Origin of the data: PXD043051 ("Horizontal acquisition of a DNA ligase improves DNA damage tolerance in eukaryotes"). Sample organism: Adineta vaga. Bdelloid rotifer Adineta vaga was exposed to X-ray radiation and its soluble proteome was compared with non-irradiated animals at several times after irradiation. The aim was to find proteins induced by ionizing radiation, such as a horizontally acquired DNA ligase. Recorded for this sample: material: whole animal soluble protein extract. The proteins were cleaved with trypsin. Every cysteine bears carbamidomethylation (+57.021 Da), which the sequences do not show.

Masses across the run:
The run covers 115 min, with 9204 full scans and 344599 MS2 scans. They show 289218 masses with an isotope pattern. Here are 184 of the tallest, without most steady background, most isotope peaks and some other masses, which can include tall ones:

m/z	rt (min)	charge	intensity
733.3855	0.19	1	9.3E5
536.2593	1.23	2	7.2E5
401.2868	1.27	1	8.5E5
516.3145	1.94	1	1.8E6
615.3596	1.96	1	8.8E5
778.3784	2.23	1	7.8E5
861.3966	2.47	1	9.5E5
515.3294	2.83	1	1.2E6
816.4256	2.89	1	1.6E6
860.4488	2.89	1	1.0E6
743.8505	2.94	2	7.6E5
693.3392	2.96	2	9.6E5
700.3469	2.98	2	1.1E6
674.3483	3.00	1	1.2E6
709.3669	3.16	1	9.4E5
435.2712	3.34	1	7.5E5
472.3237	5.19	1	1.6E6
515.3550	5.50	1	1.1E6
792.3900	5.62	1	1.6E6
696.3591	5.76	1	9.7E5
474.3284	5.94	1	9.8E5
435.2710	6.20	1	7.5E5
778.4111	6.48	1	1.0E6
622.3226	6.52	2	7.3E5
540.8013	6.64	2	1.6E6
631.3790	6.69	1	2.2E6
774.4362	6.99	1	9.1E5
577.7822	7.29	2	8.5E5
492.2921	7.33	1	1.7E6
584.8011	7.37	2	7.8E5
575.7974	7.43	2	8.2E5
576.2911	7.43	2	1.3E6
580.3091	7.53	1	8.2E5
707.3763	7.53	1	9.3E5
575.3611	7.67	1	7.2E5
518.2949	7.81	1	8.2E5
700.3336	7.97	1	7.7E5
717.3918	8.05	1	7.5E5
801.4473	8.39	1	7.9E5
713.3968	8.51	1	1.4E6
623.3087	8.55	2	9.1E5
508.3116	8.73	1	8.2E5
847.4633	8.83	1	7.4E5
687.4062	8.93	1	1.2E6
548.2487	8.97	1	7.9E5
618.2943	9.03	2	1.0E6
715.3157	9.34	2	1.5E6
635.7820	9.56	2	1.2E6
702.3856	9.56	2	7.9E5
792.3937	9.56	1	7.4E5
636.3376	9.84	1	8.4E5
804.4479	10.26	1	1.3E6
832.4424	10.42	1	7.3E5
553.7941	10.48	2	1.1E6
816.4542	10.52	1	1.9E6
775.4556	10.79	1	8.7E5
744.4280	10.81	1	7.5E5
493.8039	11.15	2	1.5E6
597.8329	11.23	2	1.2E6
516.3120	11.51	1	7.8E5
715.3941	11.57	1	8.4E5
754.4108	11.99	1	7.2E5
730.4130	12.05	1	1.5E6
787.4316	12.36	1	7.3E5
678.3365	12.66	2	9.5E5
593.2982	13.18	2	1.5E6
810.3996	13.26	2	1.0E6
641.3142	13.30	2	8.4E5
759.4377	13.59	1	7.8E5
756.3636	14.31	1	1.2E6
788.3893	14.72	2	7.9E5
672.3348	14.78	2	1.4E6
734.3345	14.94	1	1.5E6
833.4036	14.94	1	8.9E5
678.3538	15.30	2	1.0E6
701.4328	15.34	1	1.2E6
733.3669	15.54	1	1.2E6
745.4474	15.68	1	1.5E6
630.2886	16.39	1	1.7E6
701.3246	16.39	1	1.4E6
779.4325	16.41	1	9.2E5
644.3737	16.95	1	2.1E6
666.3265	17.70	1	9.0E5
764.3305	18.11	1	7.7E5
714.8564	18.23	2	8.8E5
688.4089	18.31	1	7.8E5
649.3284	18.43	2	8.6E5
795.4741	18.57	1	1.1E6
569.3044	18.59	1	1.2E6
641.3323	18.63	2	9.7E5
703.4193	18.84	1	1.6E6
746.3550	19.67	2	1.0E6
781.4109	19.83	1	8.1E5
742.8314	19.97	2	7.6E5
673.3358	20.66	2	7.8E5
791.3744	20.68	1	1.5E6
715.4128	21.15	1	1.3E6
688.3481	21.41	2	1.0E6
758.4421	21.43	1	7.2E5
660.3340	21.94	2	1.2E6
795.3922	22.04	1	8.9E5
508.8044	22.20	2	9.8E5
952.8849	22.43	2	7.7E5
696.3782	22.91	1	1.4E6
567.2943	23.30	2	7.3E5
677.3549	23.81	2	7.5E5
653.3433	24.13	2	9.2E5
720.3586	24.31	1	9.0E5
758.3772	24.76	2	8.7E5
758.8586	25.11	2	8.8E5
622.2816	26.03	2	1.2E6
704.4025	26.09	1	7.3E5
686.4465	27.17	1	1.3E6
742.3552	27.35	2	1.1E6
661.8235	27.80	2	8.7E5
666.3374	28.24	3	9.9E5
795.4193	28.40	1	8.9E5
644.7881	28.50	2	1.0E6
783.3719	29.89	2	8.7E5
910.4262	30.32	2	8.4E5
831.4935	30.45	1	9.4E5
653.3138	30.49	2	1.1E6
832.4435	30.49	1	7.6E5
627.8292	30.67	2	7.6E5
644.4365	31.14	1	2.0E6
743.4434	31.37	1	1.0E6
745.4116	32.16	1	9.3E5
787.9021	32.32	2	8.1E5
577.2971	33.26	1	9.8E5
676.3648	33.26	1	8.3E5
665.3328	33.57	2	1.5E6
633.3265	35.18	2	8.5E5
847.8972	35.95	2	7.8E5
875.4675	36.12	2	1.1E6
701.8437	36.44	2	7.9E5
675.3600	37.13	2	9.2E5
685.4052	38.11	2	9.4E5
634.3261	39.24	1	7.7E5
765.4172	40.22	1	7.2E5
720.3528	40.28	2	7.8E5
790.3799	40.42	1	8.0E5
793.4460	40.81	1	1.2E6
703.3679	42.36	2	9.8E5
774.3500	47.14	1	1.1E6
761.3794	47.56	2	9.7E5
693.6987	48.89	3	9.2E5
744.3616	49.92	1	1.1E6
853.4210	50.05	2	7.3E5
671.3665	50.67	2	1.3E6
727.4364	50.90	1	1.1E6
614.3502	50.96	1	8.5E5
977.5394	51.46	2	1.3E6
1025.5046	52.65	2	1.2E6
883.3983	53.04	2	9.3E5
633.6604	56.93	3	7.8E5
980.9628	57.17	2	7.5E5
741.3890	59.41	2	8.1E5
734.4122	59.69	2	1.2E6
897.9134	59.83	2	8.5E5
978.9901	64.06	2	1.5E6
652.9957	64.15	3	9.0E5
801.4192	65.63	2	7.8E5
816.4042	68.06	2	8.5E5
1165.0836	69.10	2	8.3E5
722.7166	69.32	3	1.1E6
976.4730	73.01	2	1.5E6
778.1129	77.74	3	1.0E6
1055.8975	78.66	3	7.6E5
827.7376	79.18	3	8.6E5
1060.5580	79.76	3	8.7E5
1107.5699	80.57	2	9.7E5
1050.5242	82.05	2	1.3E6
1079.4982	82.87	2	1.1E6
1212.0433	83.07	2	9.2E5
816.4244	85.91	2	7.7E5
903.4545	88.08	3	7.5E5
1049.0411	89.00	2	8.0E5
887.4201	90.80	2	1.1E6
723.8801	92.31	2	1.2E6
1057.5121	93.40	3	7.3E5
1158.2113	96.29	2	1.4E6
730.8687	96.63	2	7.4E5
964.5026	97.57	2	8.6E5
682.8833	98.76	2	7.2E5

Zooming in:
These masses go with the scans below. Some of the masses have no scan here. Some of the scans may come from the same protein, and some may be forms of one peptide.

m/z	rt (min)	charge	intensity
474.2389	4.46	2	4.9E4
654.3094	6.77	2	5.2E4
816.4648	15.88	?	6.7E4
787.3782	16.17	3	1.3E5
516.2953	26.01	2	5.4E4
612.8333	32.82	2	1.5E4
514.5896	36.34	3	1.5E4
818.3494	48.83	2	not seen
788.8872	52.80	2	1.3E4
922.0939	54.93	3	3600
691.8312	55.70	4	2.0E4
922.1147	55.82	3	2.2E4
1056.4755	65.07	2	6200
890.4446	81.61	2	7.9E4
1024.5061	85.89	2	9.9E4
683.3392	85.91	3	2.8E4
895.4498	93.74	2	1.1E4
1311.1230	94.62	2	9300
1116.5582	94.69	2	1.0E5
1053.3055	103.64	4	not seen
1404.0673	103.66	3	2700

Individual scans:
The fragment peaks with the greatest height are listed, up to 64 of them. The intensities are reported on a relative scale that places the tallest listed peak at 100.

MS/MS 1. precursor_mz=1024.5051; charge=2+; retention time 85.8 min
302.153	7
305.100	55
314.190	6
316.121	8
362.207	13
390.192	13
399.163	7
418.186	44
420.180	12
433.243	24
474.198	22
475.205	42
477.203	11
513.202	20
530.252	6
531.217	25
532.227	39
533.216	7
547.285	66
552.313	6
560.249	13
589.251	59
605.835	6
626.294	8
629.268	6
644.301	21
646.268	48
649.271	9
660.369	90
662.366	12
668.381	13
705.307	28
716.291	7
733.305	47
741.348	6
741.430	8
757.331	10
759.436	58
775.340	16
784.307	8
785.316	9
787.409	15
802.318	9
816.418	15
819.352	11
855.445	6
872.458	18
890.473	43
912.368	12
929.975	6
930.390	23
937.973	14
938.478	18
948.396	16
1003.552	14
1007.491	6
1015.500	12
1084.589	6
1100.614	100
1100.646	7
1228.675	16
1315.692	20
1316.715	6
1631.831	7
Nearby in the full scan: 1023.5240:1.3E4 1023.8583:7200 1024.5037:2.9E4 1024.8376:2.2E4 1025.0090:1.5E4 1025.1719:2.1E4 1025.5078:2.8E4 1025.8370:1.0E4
Fragment matches: 362.207 [y3]; 433.243 [y4]; 547.285 [y5]; 660.369 [y6]; 759.436 [y7]; 890.473 [y8]; 1003.552 [y9]; 1100.614 [y10]; 1228.675 [y11]; 1315.692 [y12]; 787.409 [y16 2+]; 872.458 [y18 2+]; 937.973 [y19 2+]; 305.100 [b2]; 418.186 [b3]; 475.205 [b4]; 532.227 [b5]; 589.251 [b6]; 646.268 [b7]; 733.305 [b8]; 948.396 [b10]; 530.252 [y5-NH3]; 741.430 [y7-H2O]; 605.835 [y11-H2O 2+]; 802.318 [b9-H2O]; 930.390 [b10-H2O]; 390.192 [a3]; 705.307 [a8]; 1015.500 [p-H2O 2+]; 302.153 [int. MLG]; 668.381 [int. PIMVLN]; 938.478 [y19 2+ iso1]
Leading candidate: (ac)-MMLGGGGSSQPIMVLNANTK 99%
Protein: a variant or close relative of T-complex protein 1 subunit gamma (EDS130_LOCUS12986, A0A814BN52, Adineta ricciae)

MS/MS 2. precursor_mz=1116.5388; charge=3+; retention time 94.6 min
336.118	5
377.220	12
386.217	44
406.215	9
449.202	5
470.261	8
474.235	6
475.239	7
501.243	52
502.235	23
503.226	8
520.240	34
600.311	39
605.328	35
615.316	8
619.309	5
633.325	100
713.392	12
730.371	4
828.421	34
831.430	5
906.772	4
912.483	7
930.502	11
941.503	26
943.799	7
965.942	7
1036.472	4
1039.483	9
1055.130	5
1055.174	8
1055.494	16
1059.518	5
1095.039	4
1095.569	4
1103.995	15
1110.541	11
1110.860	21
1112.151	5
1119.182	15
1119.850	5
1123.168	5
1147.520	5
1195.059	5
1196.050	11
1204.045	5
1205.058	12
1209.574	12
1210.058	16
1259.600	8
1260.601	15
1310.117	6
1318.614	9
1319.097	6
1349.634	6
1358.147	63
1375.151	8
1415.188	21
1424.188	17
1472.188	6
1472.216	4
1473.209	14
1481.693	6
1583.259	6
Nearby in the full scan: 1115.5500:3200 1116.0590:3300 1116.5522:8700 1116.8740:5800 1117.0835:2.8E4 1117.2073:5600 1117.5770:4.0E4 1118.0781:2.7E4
Fragment matches: 386.217 [y3]; 501.243 [y4]; 600.311 [y5]; 713.392 [y6]; 828.421 [y7]; 941.503 [y8]; 1209.574 [y20 2+]; 1358.147 [y23 2+]; 1472.216 [y25 2+]; 520.240 [b5]; 633.325 [b6]; 730.371 [b7]; 831.430 [b8]; 930.502 [b9]; 965.942 [b17 2+]; 1039.483 [b18 2+]; 1103.995 [b19 2+]; 1147.520 [b20 2+]; 1204.045 [b21 2+]; 1260.601 [b22 2+]; 1424.188 [b25 2+]; 1481.693 [b26 2+]; 1349.634 [y23-NH3 2+]; 502.235 [b5-H2O]; 615.316 [b6-H2O]; 912.483 [b9-H2O]; 1195.059 [b21-H2O 2+]; 1415.188 [b25-H2O 2+]; 1473.209 [b26-NH3 2+]; 605.328 [a6]; 1110.541 [p-H2O 3+]; 1110.860 [p-NH3 3+]; 336.118 [int. GYD]; 449.202 [int. LGYD]
Leading candidate: ALGYDLPTVDDNQRDEQFESILDIVDPNR 99%
Protein: Spectrin alpha chain (EDS130_LOCUS7387, A0A813WB21, Adineta ricciae)

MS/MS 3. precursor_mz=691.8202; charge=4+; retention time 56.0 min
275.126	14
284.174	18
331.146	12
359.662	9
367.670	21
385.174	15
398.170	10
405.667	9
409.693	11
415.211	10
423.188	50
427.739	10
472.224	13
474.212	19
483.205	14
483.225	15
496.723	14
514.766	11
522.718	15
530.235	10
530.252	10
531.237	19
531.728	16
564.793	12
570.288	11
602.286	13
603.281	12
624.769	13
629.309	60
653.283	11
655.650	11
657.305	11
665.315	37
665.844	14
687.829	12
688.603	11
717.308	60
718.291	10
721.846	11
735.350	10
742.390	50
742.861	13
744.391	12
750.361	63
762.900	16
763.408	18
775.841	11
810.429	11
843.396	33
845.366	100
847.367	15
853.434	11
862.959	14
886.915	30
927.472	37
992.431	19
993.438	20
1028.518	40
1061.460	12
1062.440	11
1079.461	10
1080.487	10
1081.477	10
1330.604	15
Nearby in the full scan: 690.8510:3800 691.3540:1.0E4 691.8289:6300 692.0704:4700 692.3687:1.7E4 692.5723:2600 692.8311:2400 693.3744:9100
Fragment matches: 284.174 [y2]; 415.211 [y3]; 530.235 [y4]; 629.309 [y5]; 742.390 [y6]; 927.472 [y8]; 1028.518 [y9]; 514.766 [y9 2+]; 665.315 [y12 2+]; 721.846 [y13 2+]; 750.361 [y14 2+]; 886.915 [y16 2+]; 275.126 [b2]; 531.237 [b4]; 602.286 [b5]; 717.308 [b6]; 845.366 [b7]; 423.188 [b7 2+]; 992.431 [b8]; 496.723 [b8 2+]; 775.841 [b13 2+]; 853.434 [y7-NH3]; 570.288 [y10-H2O 2+]; 385.174 [b3-H2O]; 624.769 [b10-NH3 2+]; 653.283 [b11-NH3 2+]; 483.205 [int. VDMH]; 993.438 [b8 iso1]
Leading candidate: HHQQADQFAW(ox)GIDGETGQLVDMHK 99%
Protein: a variant or close relative of T-complex protein 1 subunit gamma (EDS130_LOCUS12986, A0A814BN52, Adineta ricciae)

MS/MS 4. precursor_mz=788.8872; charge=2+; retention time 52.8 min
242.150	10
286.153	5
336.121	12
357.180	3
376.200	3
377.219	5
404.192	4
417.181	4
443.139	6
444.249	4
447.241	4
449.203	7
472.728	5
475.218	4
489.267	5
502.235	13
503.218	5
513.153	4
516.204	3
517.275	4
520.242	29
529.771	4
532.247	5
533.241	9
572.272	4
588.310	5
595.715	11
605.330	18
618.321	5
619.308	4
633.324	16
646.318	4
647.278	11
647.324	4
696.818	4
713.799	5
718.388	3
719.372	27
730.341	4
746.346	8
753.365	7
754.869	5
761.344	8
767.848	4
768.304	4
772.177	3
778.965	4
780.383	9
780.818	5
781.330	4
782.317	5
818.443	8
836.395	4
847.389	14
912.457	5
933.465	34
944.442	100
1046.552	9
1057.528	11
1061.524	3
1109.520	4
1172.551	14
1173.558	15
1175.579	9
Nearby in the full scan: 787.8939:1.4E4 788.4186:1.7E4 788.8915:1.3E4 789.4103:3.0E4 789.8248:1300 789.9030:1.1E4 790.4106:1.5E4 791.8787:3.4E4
Compared with scan 2, this peptide measures about 1770.83 Da lighter. Recurring here: scan 2's b5 and b6. Moved by the same mass, divided by the ion's charge: scan 2's y23 2+ to 472.728 (y8 2+ here).
Fragment matches: 532.247 [y4]; 647.278 [y5]; 746.346 [y6]; 847.389 [y7]; 944.442 [y8]; 472.728 [y8 2+]; 1057.528 [y9]; 1172.551 [y10]; 696.818 [y12 2+]; 753.365 [y13 2+]; 242.150 [b3]; 520.242 [b5]; 633.324 [b6]; 286.153 [y2-NH3]; 502.235 [b5-H2O]; 605.330 [a6]; 336.121 [int. GYD]; 449.203 [int. LGYD]; 1173.558 [y10 iso1]
Leading candidate: ALGYDLPTVDDNQR 99%
Protein: Spectrin alpha chain (EDS130_LOCUS7387, A0A813WB21, Adineta ricciae)

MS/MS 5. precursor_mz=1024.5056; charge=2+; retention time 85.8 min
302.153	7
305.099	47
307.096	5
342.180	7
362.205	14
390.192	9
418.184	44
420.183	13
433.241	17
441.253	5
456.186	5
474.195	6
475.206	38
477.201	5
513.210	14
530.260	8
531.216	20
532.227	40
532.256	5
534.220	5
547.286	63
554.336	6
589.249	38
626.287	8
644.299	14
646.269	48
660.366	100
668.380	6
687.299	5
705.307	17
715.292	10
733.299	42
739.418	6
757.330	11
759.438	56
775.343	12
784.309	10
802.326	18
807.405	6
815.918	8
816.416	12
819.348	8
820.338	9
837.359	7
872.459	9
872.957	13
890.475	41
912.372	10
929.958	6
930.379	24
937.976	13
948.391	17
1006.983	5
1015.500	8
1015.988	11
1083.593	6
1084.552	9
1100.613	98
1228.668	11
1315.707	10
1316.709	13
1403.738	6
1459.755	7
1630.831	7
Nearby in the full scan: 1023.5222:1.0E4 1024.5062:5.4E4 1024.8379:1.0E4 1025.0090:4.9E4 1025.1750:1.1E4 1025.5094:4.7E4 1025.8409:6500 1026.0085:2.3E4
The same precursor as scan 1 and at about the same time. Shared peaks include that scan's y6, y7, y8, y10, y11, y12, y18 2+ and y19 2+.
Fragment matches: 362.205 [y3]; 433.241 [y4]; 547.286 [y5]; 660.366 [y6]; 759.438 [y7]; 890.475 [y8]; 1100.613 [y10]; 1228.668 [y11]; 1315.707 [y12]; 1459.755 [y14]; 1630.831 [y17]; 815.918 [y17 2+]; 872.459 [y18 2+]; 937.976 [y19 2+]; 305.099 [b2]; 418.184 [b3]; 475.206 [b4]; 532.227 [b5]; 589.249 [b6]; 646.269 [b7]; 733.299 [b8]; 820.338 [b9]; 948.391 [b10]; 530.260 [y5-NH3]; 1083.593 [y10-NH3]; 807.405 [y17-NH3 2+]; 715.292 [b8-H2O]; 802.326 [b9-H2O]; 930.379 [b10-H2O]; 390.192 [a3]; 705.307 [a8]; 1015.500 [p-H2O 2+]; 1015.988 [p-NH3 2+]; 302.153 [int. MLG]; 441.253 [int. PIMV]; 554.336 [int. PIMVL]; 668.380 [int. PIMVLN]; 816.416 [y17 2+ iso1]; 872.957 [y18 2+ iso1]; 1316.709 [y12 iso1]
Leading candidate: (ac)-MMLGGGGSSQPIMVLNANTK 99%
Protein: a variant or close relative of T-complex protein 1 subunit gamma (EDS130_LOCUS12986, A0A814BN52, Adineta ricciae)

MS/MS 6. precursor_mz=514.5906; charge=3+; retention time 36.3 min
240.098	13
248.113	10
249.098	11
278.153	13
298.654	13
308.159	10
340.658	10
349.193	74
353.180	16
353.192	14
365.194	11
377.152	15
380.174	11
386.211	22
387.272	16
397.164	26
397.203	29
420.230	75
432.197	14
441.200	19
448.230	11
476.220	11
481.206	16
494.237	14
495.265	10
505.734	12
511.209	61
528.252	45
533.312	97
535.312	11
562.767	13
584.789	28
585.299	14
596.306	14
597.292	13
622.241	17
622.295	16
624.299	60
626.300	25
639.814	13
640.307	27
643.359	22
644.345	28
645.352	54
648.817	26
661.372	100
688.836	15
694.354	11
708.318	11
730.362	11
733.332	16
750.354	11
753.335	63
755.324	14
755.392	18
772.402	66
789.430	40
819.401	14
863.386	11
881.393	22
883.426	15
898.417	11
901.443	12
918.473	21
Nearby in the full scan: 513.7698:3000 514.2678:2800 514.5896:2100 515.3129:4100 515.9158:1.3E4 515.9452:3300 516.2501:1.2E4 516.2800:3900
Fragment matches: 278.153 [y2]; 349.193 [y3]; 420.230 [y4]; 533.312 [y5]; 661.372 [y6]; 789.430 [y7]; 918.473 [y8]; 397.164 [b3]; 511.209 [b4]; 624.299 [b5]; 753.335 [b6]; 881.393 [b7]; 441.200 [b7 2+]; 597.292 [b10 2+]; 644.345 [y6-NH3]; 772.402 [y7-NH3]; 901.443 [y8-NH3]; 863.386 [b7-H2O]; 432.197 [b7-H2O 2+]; 365.194 [int. HNL]; 494.237 [int. HNLE]
Leading candidate: MQHNLEQQLAAMK 99%
Protein: Spectrin alpha chain (EDS130_LOCUS7387, A0A813WB21, Adineta ricciae)

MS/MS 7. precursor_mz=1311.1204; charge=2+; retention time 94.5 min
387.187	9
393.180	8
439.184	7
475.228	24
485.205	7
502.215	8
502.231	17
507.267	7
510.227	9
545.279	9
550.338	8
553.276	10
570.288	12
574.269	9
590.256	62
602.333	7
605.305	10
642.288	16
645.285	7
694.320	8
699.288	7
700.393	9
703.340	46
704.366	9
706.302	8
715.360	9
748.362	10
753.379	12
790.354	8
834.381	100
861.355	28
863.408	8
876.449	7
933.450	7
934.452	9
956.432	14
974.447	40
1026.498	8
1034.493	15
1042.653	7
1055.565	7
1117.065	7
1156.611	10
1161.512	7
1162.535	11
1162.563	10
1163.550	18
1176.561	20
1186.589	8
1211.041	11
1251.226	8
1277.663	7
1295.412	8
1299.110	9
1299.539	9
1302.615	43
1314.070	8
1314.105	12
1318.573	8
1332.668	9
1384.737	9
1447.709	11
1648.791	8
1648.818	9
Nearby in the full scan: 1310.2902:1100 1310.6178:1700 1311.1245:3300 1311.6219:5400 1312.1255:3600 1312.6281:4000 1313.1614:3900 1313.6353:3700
Fragment matches: 475.228 [y4]; 590.256 [y5]; 703.340 [y6]; 834.381 [y7]; 933.450 [y8]; 1034.493 [y9]; 1162.563 [y10]; 1332.668 [y12]; 1447.709 [y13]; 1117.065 [y20 2+]; 502.231 [b4]; 861.355 [b7]; 974.447 [b8]; 956.432 [b8-H2O]; 1302.615 [p-NH3 2+]; 387.187 [int. SDLA]; 934.452 [y8 iso1]
Leading candidate: WSDLACQISLDAVQTVMIDENGR 99%
Protein: a variant or close relative of T-complex protein 1 subunit gamma (EDS130_LOCUS12986, A0A814BN52, Adineta ricciae)

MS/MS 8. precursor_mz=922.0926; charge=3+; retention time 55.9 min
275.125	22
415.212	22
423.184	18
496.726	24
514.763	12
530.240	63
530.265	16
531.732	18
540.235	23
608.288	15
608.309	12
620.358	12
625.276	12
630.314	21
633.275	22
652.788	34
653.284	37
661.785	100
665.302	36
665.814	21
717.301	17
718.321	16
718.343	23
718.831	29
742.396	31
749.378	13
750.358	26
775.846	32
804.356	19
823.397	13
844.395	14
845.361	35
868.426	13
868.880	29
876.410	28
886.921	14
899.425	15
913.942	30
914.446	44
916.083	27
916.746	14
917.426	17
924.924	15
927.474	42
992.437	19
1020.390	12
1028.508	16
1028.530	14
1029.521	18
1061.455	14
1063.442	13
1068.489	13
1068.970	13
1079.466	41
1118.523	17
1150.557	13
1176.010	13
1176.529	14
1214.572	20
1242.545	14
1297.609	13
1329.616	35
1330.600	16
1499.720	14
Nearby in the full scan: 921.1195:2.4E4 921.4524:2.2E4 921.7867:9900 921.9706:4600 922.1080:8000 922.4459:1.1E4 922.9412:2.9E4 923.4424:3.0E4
Same neutral mass and time as scan 3, whose y4, y6, y8, y9, y9 2+, y12 2+, y14 2+ and y16 2+ recur. So this is probably the same peptide, though this scan can't settle it alone.
Fragment matches: none made
Leading candidate: no peptide assigned

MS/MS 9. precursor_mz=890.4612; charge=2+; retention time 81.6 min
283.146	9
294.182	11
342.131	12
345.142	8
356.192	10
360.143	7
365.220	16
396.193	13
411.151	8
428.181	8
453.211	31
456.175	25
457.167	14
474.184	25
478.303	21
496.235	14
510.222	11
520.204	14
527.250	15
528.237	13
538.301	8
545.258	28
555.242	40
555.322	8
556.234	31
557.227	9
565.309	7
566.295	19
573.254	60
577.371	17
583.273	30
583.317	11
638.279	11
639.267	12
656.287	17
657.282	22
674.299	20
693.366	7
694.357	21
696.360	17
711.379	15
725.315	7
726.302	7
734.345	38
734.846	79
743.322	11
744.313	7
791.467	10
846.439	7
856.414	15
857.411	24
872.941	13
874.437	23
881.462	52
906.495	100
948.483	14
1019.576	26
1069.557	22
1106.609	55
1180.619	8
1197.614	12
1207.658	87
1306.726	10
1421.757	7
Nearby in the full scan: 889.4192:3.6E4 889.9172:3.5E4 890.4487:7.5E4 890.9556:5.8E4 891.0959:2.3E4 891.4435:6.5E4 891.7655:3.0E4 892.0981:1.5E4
Fragment matches: none made
Leading candidate: unidentified

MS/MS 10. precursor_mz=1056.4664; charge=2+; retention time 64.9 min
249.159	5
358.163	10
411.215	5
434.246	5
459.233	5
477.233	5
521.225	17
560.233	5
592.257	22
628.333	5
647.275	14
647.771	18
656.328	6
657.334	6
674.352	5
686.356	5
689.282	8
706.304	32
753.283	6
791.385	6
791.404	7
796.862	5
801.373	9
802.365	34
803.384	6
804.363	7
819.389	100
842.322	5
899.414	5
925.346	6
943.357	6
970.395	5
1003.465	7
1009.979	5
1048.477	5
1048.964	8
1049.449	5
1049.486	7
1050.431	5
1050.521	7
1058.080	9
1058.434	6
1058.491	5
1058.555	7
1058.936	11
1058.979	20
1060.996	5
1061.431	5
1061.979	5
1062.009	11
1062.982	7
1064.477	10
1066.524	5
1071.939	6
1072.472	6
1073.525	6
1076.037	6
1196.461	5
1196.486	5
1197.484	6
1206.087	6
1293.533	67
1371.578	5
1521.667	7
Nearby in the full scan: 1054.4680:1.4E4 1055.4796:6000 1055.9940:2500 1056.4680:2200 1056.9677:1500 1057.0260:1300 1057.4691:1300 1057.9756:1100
Fragment matches: 842.322 [y6]; 970.395 [y7]; 1196.486 [y9]; 1293.533 [y10]; 647.275 [y10 2+]; 358.163 [b3]; 521.225 [b4]; 592.257 [b5]; 706.304 [b6]; 819.389 [b7]; 753.283 [y5-H2O]; 689.282 [b6-NH3]; 801.373 [b7-H2O]; 802.365 [b7-NH3]; 899.414 [b8-NH3]; 477.233 [int. ELYA]; 647.771 [y10 2+ iso1]; 1197.484 [y9 iso1]
Leading candidate: DELYANLPPEQAEFCCR 99%
Protein: Spectrin alpha chain (EDS130_LOCUS7387, A0A813WB21, Adineta ricciae)

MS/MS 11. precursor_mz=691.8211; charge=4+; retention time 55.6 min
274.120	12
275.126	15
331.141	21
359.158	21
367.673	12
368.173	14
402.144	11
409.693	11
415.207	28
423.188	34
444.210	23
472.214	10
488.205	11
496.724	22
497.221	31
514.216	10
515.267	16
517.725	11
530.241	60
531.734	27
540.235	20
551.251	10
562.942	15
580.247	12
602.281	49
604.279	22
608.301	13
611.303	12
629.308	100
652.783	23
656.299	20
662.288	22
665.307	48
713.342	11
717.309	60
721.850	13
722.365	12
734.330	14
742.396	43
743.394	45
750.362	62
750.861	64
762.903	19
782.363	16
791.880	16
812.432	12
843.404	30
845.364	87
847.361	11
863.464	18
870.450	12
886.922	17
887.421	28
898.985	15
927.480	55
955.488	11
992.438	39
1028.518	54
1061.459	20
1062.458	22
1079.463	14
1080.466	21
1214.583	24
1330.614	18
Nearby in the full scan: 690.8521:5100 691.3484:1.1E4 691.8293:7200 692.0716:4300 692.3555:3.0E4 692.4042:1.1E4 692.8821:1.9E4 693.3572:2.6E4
Same precursor as scan 3 and at about the same time. The peaks in common include scan 3's y5, y6, y8, y9, y12 2+, y13 2+, y14 2+ and y16 2+.
Fragment matches: 415.207 [y3]; 530.241 [y4]; 629.308 [y5]; 742.396 [y6]; 870.450 [y7]; 927.480 [y8]; 1028.518 [y9]; 1214.583 [y11]; 665.307 [y12 2+]; 721.850 [y13 2+]; 750.362 [y14 2+]; 886.922 [y16 2+]; 275.126 [b2]; 602.281 [b5]; 717.309 [b6]; 359.158 [b6 2+]; 845.364 [b7]; 423.188 [b7 2+]; 992.438 [b8]; 496.724 [b8 2+]; 611.303 [y5-H2O]; 656.299 [y12-H2O 2+]; 713.342 [y13-NH3 2+]; 514.216 [b4-NH3]; 488.205 [b8-NH3 2+]; 652.783 [b11-H2O 2+]; 274.120 [int. AW(ox)]; 331.141 [int. AW(ox)G]; 750.861 [y14 2+ iso1]; 887.421 [y16 2+ iso1]
Leading candidate: HHQQADQFAW(ox)GIDGETGQLVDMHK 99%
Protein: a variant or close relative of T-complex protein 1 subunit gamma (EDS130_LOCUS12986, A0A814BN52, Adineta ricciae)

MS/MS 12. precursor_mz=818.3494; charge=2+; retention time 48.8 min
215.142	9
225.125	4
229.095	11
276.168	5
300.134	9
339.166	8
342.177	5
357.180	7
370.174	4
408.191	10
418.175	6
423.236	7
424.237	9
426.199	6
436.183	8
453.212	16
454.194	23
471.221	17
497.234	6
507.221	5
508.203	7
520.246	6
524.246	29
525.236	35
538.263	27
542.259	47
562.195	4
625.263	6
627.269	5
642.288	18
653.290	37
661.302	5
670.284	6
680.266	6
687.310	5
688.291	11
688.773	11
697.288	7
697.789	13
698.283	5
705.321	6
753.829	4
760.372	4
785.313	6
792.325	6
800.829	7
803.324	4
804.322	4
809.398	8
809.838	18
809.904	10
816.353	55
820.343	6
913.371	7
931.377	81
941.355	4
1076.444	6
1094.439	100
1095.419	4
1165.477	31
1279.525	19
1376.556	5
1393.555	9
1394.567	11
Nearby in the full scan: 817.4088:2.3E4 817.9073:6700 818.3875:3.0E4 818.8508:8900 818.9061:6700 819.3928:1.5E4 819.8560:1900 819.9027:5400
Fragment matches: 276.168 [y2]; 423.236 [y3]; 538.263 [y4]; 653.290 [y5]; 816.353 [y6]; 931.377 [y7]; 1094.439 [y8]; 1165.477 [y9]; 1279.525 [y10]; 1393.555 [y11]; 697.288 [y11 2+]; 753.829 [y12 2+]; 357.180 [b3]; 471.221 [b4]; 542.259 [b5]; 705.321 [b6]; 820.343 [b7]; 520.246 [y4-H2O]; 913.371 [y7-H2O]; 1076.444 [y8-H2O]; 1376.556 [y11-NH3]; 688.773 [y11-NH3 2+]; 225.125 [b2-H2O]; 339.166 [b3-H2O]; 453.212 [b4-H2O]; 454.194 [b4-NH3]; 524.246 [b5-H2O]; 525.236 [b5-NH3]; 687.310 [b6-H2O]; 688.291 [b6-NH3]; 803.324 [b7-NH3]; 215.142 [a2]; 809.838 [p-NH3 2+]; 229.095 [int. NN]; 342.177 [int. INN]; 804.322 [b7-NH3 iso1]; 1394.567 [y11 iso1]
Leading candidate: EINNAYDYDDFTR 99%
Protein: Spectrin alpha chain (EDS130_LOCUS7387, A0A813WB21, Adineta ricciae)

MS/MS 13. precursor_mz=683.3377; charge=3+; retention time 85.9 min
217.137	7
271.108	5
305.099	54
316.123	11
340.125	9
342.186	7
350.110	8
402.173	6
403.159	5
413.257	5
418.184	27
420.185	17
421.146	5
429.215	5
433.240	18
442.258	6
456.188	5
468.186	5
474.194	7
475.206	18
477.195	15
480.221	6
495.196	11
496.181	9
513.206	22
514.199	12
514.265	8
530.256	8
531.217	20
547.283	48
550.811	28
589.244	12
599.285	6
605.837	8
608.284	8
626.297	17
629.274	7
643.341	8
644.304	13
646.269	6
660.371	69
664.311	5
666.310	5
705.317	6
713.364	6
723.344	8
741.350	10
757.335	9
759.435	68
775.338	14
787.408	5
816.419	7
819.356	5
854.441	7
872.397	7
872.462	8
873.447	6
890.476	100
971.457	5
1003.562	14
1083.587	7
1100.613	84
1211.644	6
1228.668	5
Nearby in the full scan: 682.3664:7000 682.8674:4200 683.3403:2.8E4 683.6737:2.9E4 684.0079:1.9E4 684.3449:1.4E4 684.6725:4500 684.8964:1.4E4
Same neutral mass as scan 1, in a different charge state and at about the same time. Shared peaks include scan 1's y6, y7, y8, y9, y10, y11, y16 2+ and y18 2+.
Fragment matches: 433.240 [y4]; 547.283 [y5]; 660.371 [y6]; 759.435 [y7]; 890.476 [y8]; 1003.562 [y9]; 1100.613 [y10]; 550.811 [y10 2+]; 1228.668 [y11]; 787.408 [y16 2+]; 872.462 [y18 2+]; 305.099 [b2]; 418.184 [b3]; 475.206 [b4]; 589.244 [b6]; 646.269 [b7]; 530.256 [y5-NH3]; 643.341 [y6-NH3]; 873.447 [y8-NH3]; 1083.587 [y10-NH3]; 1211.644 [y11-NH3]; 605.837 [y11-H2O 2+]; 342.186 [int. PIM]
Leading candidate: (ac)-MMLGGGGSSQPIMVLNANTK 99%
Protein: a variant or close relative of T-complex protein 1 subunit gamma (EDS130_LOCUS12986, A0A814BN52, Adineta ricciae)

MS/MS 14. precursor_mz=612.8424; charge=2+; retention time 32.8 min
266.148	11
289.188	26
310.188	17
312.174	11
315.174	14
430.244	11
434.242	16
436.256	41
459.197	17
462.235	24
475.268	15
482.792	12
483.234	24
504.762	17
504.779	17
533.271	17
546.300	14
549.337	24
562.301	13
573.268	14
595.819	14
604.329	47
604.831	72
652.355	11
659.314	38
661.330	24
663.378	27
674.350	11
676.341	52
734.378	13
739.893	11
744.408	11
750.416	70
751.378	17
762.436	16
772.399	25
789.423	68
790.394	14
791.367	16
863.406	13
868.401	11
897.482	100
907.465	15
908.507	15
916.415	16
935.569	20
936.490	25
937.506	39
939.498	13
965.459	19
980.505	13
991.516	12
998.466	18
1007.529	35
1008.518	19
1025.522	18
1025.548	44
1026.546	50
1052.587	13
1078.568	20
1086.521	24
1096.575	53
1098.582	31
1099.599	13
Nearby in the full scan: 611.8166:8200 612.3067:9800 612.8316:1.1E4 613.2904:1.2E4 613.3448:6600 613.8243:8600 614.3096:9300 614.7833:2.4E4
Fragment matches: 289.188 [y3]; 436.256 [y4]; 549.337 [y5]; 663.378 [y6]; 750.416 [y7]; 897.482 [y8]; 1025.548 [y9]; 1096.575 [y10]; 475.268 [b4]; 562.301 [b5]; 676.341 [b6]; 789.423 [b7]; 936.490 [b8]; 1007.529 [b9]; 1078.568 [b10]; 1008.518 [y9-NH3]; 504.762 [y9-NH3 2+]; 310.188 [b3-H2O]; 659.314 [b6-NH3]; 772.399 [b7-NH3]; 604.329 [p-NH3 2+]; 462.235 [int. FSNI]; 1026.546 [y9 iso1]
Leading candidate: KAQFSNIFAAK 99%
Protein: T-complex protein 1 subunit gamma (EDS130_LOCUS12986, A0A814BN52, Adineta ricciae)

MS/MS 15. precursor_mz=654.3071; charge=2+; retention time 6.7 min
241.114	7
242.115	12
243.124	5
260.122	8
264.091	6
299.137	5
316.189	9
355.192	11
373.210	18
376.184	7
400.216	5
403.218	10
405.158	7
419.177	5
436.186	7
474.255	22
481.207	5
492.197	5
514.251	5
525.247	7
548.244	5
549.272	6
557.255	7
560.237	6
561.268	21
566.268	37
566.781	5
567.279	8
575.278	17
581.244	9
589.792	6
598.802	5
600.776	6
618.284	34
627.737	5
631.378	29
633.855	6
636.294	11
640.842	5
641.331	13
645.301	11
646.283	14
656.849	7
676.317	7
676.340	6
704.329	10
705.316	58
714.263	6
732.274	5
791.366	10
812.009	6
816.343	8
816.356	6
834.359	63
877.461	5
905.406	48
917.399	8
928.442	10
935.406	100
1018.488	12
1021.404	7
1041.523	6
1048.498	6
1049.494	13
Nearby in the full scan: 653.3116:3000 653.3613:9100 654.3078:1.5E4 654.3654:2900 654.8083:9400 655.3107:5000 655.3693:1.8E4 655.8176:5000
Fragment matches: none made
Leading candidate: none found

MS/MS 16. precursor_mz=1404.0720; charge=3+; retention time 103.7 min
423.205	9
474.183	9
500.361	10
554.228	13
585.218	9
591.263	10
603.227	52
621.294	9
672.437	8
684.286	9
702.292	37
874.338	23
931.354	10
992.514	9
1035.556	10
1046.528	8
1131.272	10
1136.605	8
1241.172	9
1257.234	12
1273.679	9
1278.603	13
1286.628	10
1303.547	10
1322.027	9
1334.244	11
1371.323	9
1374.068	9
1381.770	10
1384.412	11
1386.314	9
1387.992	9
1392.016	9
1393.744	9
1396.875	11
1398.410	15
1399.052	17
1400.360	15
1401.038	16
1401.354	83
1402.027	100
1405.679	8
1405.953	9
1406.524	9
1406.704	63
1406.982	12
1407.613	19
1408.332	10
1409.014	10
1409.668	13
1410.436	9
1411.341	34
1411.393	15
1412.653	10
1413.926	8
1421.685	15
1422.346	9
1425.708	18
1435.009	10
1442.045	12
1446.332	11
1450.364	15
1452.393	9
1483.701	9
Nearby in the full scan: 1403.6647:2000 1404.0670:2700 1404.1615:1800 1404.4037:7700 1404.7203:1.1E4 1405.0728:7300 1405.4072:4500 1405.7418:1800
Fragment matches: 1241.172 [y22 2+]; 1446.332 [y26 2+]; 474.183 [b4]; 603.227 [b5]; 702.292 [b6]; 874.338 [b8]; 931.354 [b9]; 585.218 [b5-H2O]; 684.286 [b6-H2O]; 1398.410 [p-NH3 3+]
Leading candidate: TQDEEVGDGTTSVIILAGEILAQSEQYLRQGLHATVVIR 60%
Protein: a variant or close relative of T-complex protein 1 subunit gamma (EDS130_LOCUS12986, A0A814BN52, Adineta ricciae), if the peptide is right

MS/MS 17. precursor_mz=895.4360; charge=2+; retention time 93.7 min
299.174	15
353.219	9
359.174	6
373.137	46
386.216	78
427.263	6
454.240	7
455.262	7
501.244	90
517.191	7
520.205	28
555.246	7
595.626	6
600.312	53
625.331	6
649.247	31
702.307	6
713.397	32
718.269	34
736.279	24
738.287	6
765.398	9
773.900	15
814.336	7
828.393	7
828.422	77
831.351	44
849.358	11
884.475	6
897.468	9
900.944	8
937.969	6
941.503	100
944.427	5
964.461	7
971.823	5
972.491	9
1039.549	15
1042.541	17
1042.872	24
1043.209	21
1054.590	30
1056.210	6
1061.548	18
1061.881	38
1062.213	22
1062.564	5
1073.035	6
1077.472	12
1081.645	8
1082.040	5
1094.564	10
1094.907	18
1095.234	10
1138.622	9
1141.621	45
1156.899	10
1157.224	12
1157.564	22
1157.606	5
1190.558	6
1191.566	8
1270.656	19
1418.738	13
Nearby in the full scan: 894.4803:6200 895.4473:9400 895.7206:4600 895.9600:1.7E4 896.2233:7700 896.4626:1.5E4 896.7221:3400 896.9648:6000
Relative to scan 2, this peptide measures about 1557.74 Da lighter. Recurring here: scan 2's y3, y4, y5, y6, y7 and y8.
Fragment matches: 386.216 [y3]; 501.244 [y4]; 600.312 [y5]; 713.397 [y6]; 828.422 [y7]; 941.503 [y8]; 1054.590 [y9]; 1141.621 [y10]; 1270.656 [y11]; 373.137 [b3]; 520.205 [b4]; 649.247 [b5]; 736.279 [b6]; 849.358 [b7]; 1077.472 [b9]; 1190.558 [b10]; 718.269 [b6-H2O]; 831.351 [b7-H2O]; 944.427 [b8-H2O]; 1191.566 [b10 iso1]
Leading candidate: DEQFESILDIVDPNR 99%
Protein: Spectrin alpha chain (EDS130_LOCUS7387, A0A813WB21, Adineta ricciae)

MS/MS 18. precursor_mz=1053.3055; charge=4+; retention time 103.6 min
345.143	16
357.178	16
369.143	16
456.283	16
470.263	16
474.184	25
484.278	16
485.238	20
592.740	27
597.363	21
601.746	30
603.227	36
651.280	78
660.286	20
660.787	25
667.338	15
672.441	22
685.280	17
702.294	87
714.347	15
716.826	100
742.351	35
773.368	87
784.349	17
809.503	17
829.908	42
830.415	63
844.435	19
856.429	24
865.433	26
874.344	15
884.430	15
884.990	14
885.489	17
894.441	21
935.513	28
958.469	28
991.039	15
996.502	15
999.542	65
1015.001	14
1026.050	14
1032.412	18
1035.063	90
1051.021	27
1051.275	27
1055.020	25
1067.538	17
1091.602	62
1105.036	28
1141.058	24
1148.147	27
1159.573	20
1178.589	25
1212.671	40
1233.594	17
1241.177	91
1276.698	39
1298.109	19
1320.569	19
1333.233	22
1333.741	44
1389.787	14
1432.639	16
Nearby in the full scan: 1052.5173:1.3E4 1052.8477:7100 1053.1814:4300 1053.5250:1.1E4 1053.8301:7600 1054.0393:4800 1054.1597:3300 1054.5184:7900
Fragment matches: 935.513 [y16 2+]; 999.542 [y17 2+]; 1035.063 [y18 2+]; 1091.602 [y19 2+]; 1148.147 [y20 2+]; 1212.671 [y21 2+]; 1241.177 [y22 2+]; 1276.698 [y23 2+]; 1333.233 [y24 2+]; 1389.787 [y25 2+]; 345.143 [b3]; 474.184 [b4]; 603.227 [b5]; 702.294 [b6]; 874.344 [b8]; 1032.412 [b10]; 1432.639 [b14]; 991.039 [y17-NH3 2+]; 1026.050 [y18-H2O 2+]; 1333.741 [y24 2+ iso1]
Leading candidate: TQDEEVGDGTTSVIILAGEILAQSEQYLRQGLHATVVIR 90%
Protein: a variant or close relative of T-complex protein 1 subunit gamma (EDS130_LOCUS12986, A0A814BN52, Adineta ricciae)

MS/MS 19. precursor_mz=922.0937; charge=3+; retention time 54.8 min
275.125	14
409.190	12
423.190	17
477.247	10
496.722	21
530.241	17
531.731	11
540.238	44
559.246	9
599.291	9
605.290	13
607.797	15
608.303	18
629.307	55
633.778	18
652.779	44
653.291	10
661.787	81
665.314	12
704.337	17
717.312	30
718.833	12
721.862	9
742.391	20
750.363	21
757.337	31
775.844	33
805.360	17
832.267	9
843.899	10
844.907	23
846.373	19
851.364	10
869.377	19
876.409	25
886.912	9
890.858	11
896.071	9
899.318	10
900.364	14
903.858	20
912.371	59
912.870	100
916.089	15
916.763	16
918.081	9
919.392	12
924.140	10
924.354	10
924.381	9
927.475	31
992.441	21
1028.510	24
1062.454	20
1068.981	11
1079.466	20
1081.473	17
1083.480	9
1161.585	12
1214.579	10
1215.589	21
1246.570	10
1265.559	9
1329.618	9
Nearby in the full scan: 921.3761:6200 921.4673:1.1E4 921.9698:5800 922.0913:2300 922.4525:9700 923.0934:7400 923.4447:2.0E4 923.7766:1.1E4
Same neutral mass and time as scan 11, whose y6, y8, y9, y11, y12 2+, y13 2+, y14 2+ and y16 2+ are here too. So this is probably the same peptide, though this scan can't settle it alone.
Fragment matches: none made
Leading candidate: unassigned

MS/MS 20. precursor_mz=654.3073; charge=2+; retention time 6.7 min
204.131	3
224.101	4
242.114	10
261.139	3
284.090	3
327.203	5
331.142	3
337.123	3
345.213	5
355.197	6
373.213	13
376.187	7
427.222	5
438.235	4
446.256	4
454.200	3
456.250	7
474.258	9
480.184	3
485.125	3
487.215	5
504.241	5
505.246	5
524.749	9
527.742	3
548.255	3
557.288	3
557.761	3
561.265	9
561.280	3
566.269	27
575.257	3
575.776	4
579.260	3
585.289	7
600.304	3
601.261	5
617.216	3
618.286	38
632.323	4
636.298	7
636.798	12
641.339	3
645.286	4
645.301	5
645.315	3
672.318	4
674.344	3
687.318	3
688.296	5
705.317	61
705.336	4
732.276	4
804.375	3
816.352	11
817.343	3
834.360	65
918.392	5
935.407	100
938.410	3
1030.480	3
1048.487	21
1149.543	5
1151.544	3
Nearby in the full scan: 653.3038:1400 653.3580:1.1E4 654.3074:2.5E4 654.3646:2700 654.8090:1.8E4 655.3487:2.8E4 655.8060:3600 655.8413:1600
Fragment matches: none made
Leading candidate: not identified

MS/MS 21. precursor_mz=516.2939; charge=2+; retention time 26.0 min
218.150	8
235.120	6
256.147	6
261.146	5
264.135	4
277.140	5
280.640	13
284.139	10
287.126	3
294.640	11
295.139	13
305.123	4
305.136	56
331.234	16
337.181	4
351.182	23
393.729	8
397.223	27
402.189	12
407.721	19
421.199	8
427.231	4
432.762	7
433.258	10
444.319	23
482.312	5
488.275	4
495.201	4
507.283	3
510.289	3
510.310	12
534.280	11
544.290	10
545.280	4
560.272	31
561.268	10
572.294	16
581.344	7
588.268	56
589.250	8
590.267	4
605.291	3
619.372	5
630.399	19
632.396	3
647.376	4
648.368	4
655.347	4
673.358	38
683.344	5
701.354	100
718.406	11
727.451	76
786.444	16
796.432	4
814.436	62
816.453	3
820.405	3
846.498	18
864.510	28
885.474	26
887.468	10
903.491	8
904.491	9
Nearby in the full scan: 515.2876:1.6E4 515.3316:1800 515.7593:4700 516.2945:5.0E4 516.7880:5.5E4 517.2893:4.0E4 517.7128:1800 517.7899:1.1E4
Fragment matches: none made
Leading candidate: no reliable match

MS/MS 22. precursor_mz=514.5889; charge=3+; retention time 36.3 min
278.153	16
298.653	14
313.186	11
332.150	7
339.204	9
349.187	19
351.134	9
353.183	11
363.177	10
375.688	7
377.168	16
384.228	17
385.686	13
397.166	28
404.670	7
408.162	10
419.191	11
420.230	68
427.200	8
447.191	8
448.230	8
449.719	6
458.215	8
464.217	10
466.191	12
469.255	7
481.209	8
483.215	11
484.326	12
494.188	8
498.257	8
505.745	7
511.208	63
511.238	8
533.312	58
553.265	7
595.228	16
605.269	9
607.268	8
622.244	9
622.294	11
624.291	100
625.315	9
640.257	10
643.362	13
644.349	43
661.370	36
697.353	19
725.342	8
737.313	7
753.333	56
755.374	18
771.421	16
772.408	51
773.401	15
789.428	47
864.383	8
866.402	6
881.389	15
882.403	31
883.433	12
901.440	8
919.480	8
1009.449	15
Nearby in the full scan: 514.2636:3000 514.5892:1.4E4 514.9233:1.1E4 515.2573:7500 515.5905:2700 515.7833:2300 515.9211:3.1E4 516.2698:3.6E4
The same precursor as scan 6 and at about the same time. Recurring here: scan 6's b6, b7, y2, y3, y4, y5, y6 and y7.
Fragment matches: 278.153 [y2]; 349.187 [y3]; 420.230 [y4]; 533.312 [y5]; 661.370 [y6]; 789.428 [y7]; 397.166 [b3]; 511.208 [b4]; 624.291 [b5]; 753.333 [b6]; 377.168 [b6 2+]; 881.389 [b7]; 1009.449 [b8]; 644.349 [y6-NH3]; 772.408 [y7-NH3]; 901.440 [y8-NH3]; 697.353 [y12-NH3 2+]; 494.188 [b4-NH3]; 607.268 [b5-NH3]; 553.265 [b9-NH3 2+]; 483.215 [a4]; 725.342 [a6]; 313.186 [int. QLA]
Leading candidate: MQHNLEQQLAAMK 99%
Protein: Spectrin alpha chain (EDS130_LOCUS7387, A0A813WB21, Adineta ricciae)

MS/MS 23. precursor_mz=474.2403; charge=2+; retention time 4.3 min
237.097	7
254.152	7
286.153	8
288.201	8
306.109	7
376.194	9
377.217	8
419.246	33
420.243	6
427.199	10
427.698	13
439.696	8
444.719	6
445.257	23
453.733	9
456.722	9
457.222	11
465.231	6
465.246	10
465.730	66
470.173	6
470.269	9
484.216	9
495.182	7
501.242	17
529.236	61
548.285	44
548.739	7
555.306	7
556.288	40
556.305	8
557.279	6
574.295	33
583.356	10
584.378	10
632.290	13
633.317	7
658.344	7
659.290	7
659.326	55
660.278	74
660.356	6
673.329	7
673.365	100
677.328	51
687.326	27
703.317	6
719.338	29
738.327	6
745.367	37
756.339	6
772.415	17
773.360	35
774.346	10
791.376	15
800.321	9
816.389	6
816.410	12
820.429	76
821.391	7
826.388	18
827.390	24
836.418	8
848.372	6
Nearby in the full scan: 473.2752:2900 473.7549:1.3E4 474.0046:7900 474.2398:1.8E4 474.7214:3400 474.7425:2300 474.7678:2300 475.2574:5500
Fragment matches: 288.201 [y2]; 419.246 [y3]; 548.285 [y4]; 677.328 [y5]; 529.236 [b4]; 660.278 [b5]; 773.360 [b6]; 816.410 [y6-NH3]; 756.339 [b6-NH3]; 501.242 [a4]; 745.367 [a6]; 465.231 [p-H2O 2+]; 465.730 [p-NH3 2+]
Leading candidate: NREEMLR 95%
Protein: a variant or close relative of T-complex protein 1 subunit gamma (EDS130_LOCUS12986, A0A814BN52, Adineta ricciae)

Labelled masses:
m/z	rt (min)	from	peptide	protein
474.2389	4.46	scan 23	NREEMLR	a variant or close relative of T-complex protein 1 subunit gamma (A0A814BN52)
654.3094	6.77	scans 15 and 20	unknown	-
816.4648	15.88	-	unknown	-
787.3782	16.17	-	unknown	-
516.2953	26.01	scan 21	unknown	-
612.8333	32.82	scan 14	KAQFSNIFAAK	T-complex protein 1 subunit gamma (A0A814BN52)
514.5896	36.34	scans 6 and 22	MQHNLEQQLAAMK	Spectrin alpha chain (A0A813WB21)
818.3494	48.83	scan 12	EINNAYDYDDFTR	Spectrin alpha chain (A0A813WB21)
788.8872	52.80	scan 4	ALGYDLPTVDDNQR	Spectrin alpha chain (A0A813WB21)
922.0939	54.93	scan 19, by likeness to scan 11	HHQQADQFAW(ox)GIDGETGQLVDMHK	a variant or close relative of T-complex protein 1 subunit gamma (A0A814BN52)
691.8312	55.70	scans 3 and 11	HHQQADQFAW(ox)GIDGETGQLVDMHK	a variant or close relative of T-complex protein 1 subunit gamma (A0A814BN52)
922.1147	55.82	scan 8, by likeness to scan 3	HHQQADQFAW(ox)GIDGETGQLVDMHK	a variant or close relative of T-complex protein 1 subunit gamma (A0A814BN52)
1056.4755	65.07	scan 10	DELYANLPPEQAEFCCR	Spectrin alpha chain (A0A813WB21)
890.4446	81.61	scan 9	unknown	-
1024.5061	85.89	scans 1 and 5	(ac)-MMLGGGGSSQPIMVLNANTK	a variant or close relative of T-complex protein 1 subunit gamma (A0A814BN52)
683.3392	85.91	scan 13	(ac)-MMLGGGGSSQPIMVLNANTK	a variant or close relative of T-complex protein 1 subunit gamma (A0A814BN52)
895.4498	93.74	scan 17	DEQFESILDIVDPNR	Spectrin alpha chain (A0A813WB21)
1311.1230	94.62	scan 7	WSDLACQISLDAVQTVMIDENGR	a variant or close relative of T-complex protein 1 subunit gamma (A0A814BN52)
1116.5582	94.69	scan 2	ALGYDLPTVDDNQRDEQFESILDIVDPNR	Spectrin alpha chain (A0A813WB21)
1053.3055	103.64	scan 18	TQDEEVGDGTTSVIILAGEILAQSEQYLRQGLHATVVIR	a variant or close relative of T-complex protein 1 subunit gamma (A0A814BN52)
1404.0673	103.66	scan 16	TQDEEVGDGTTSVIILAGEILAQSEQYLRQGLHATVVIR (uncertain)	a variant or close relative of T-complex protein 1 subunit gamma (A0A814BN52), if the peptide is right

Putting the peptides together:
- Scans 1, 3, 5, 7, 11, 13, 14, 18 and 23: 6 peptides of T-complex protein 1 subunit gamma (EDS130_LOCUS12986, A0A814BN52, Adineta ricciae) or of its close relatives. Scan 16 may belong here too.
- Scans 2, 4, 6, 10, 12, 17 and 22: 6 peptides of Spectrin alpha chain (EDS130_LOCUS7387, A0A813WB21, Adineta ricciae). These scans cover residues 2155-2167, 2205-2233, 2279-2295 and 2307-2319 of its 2350 residues.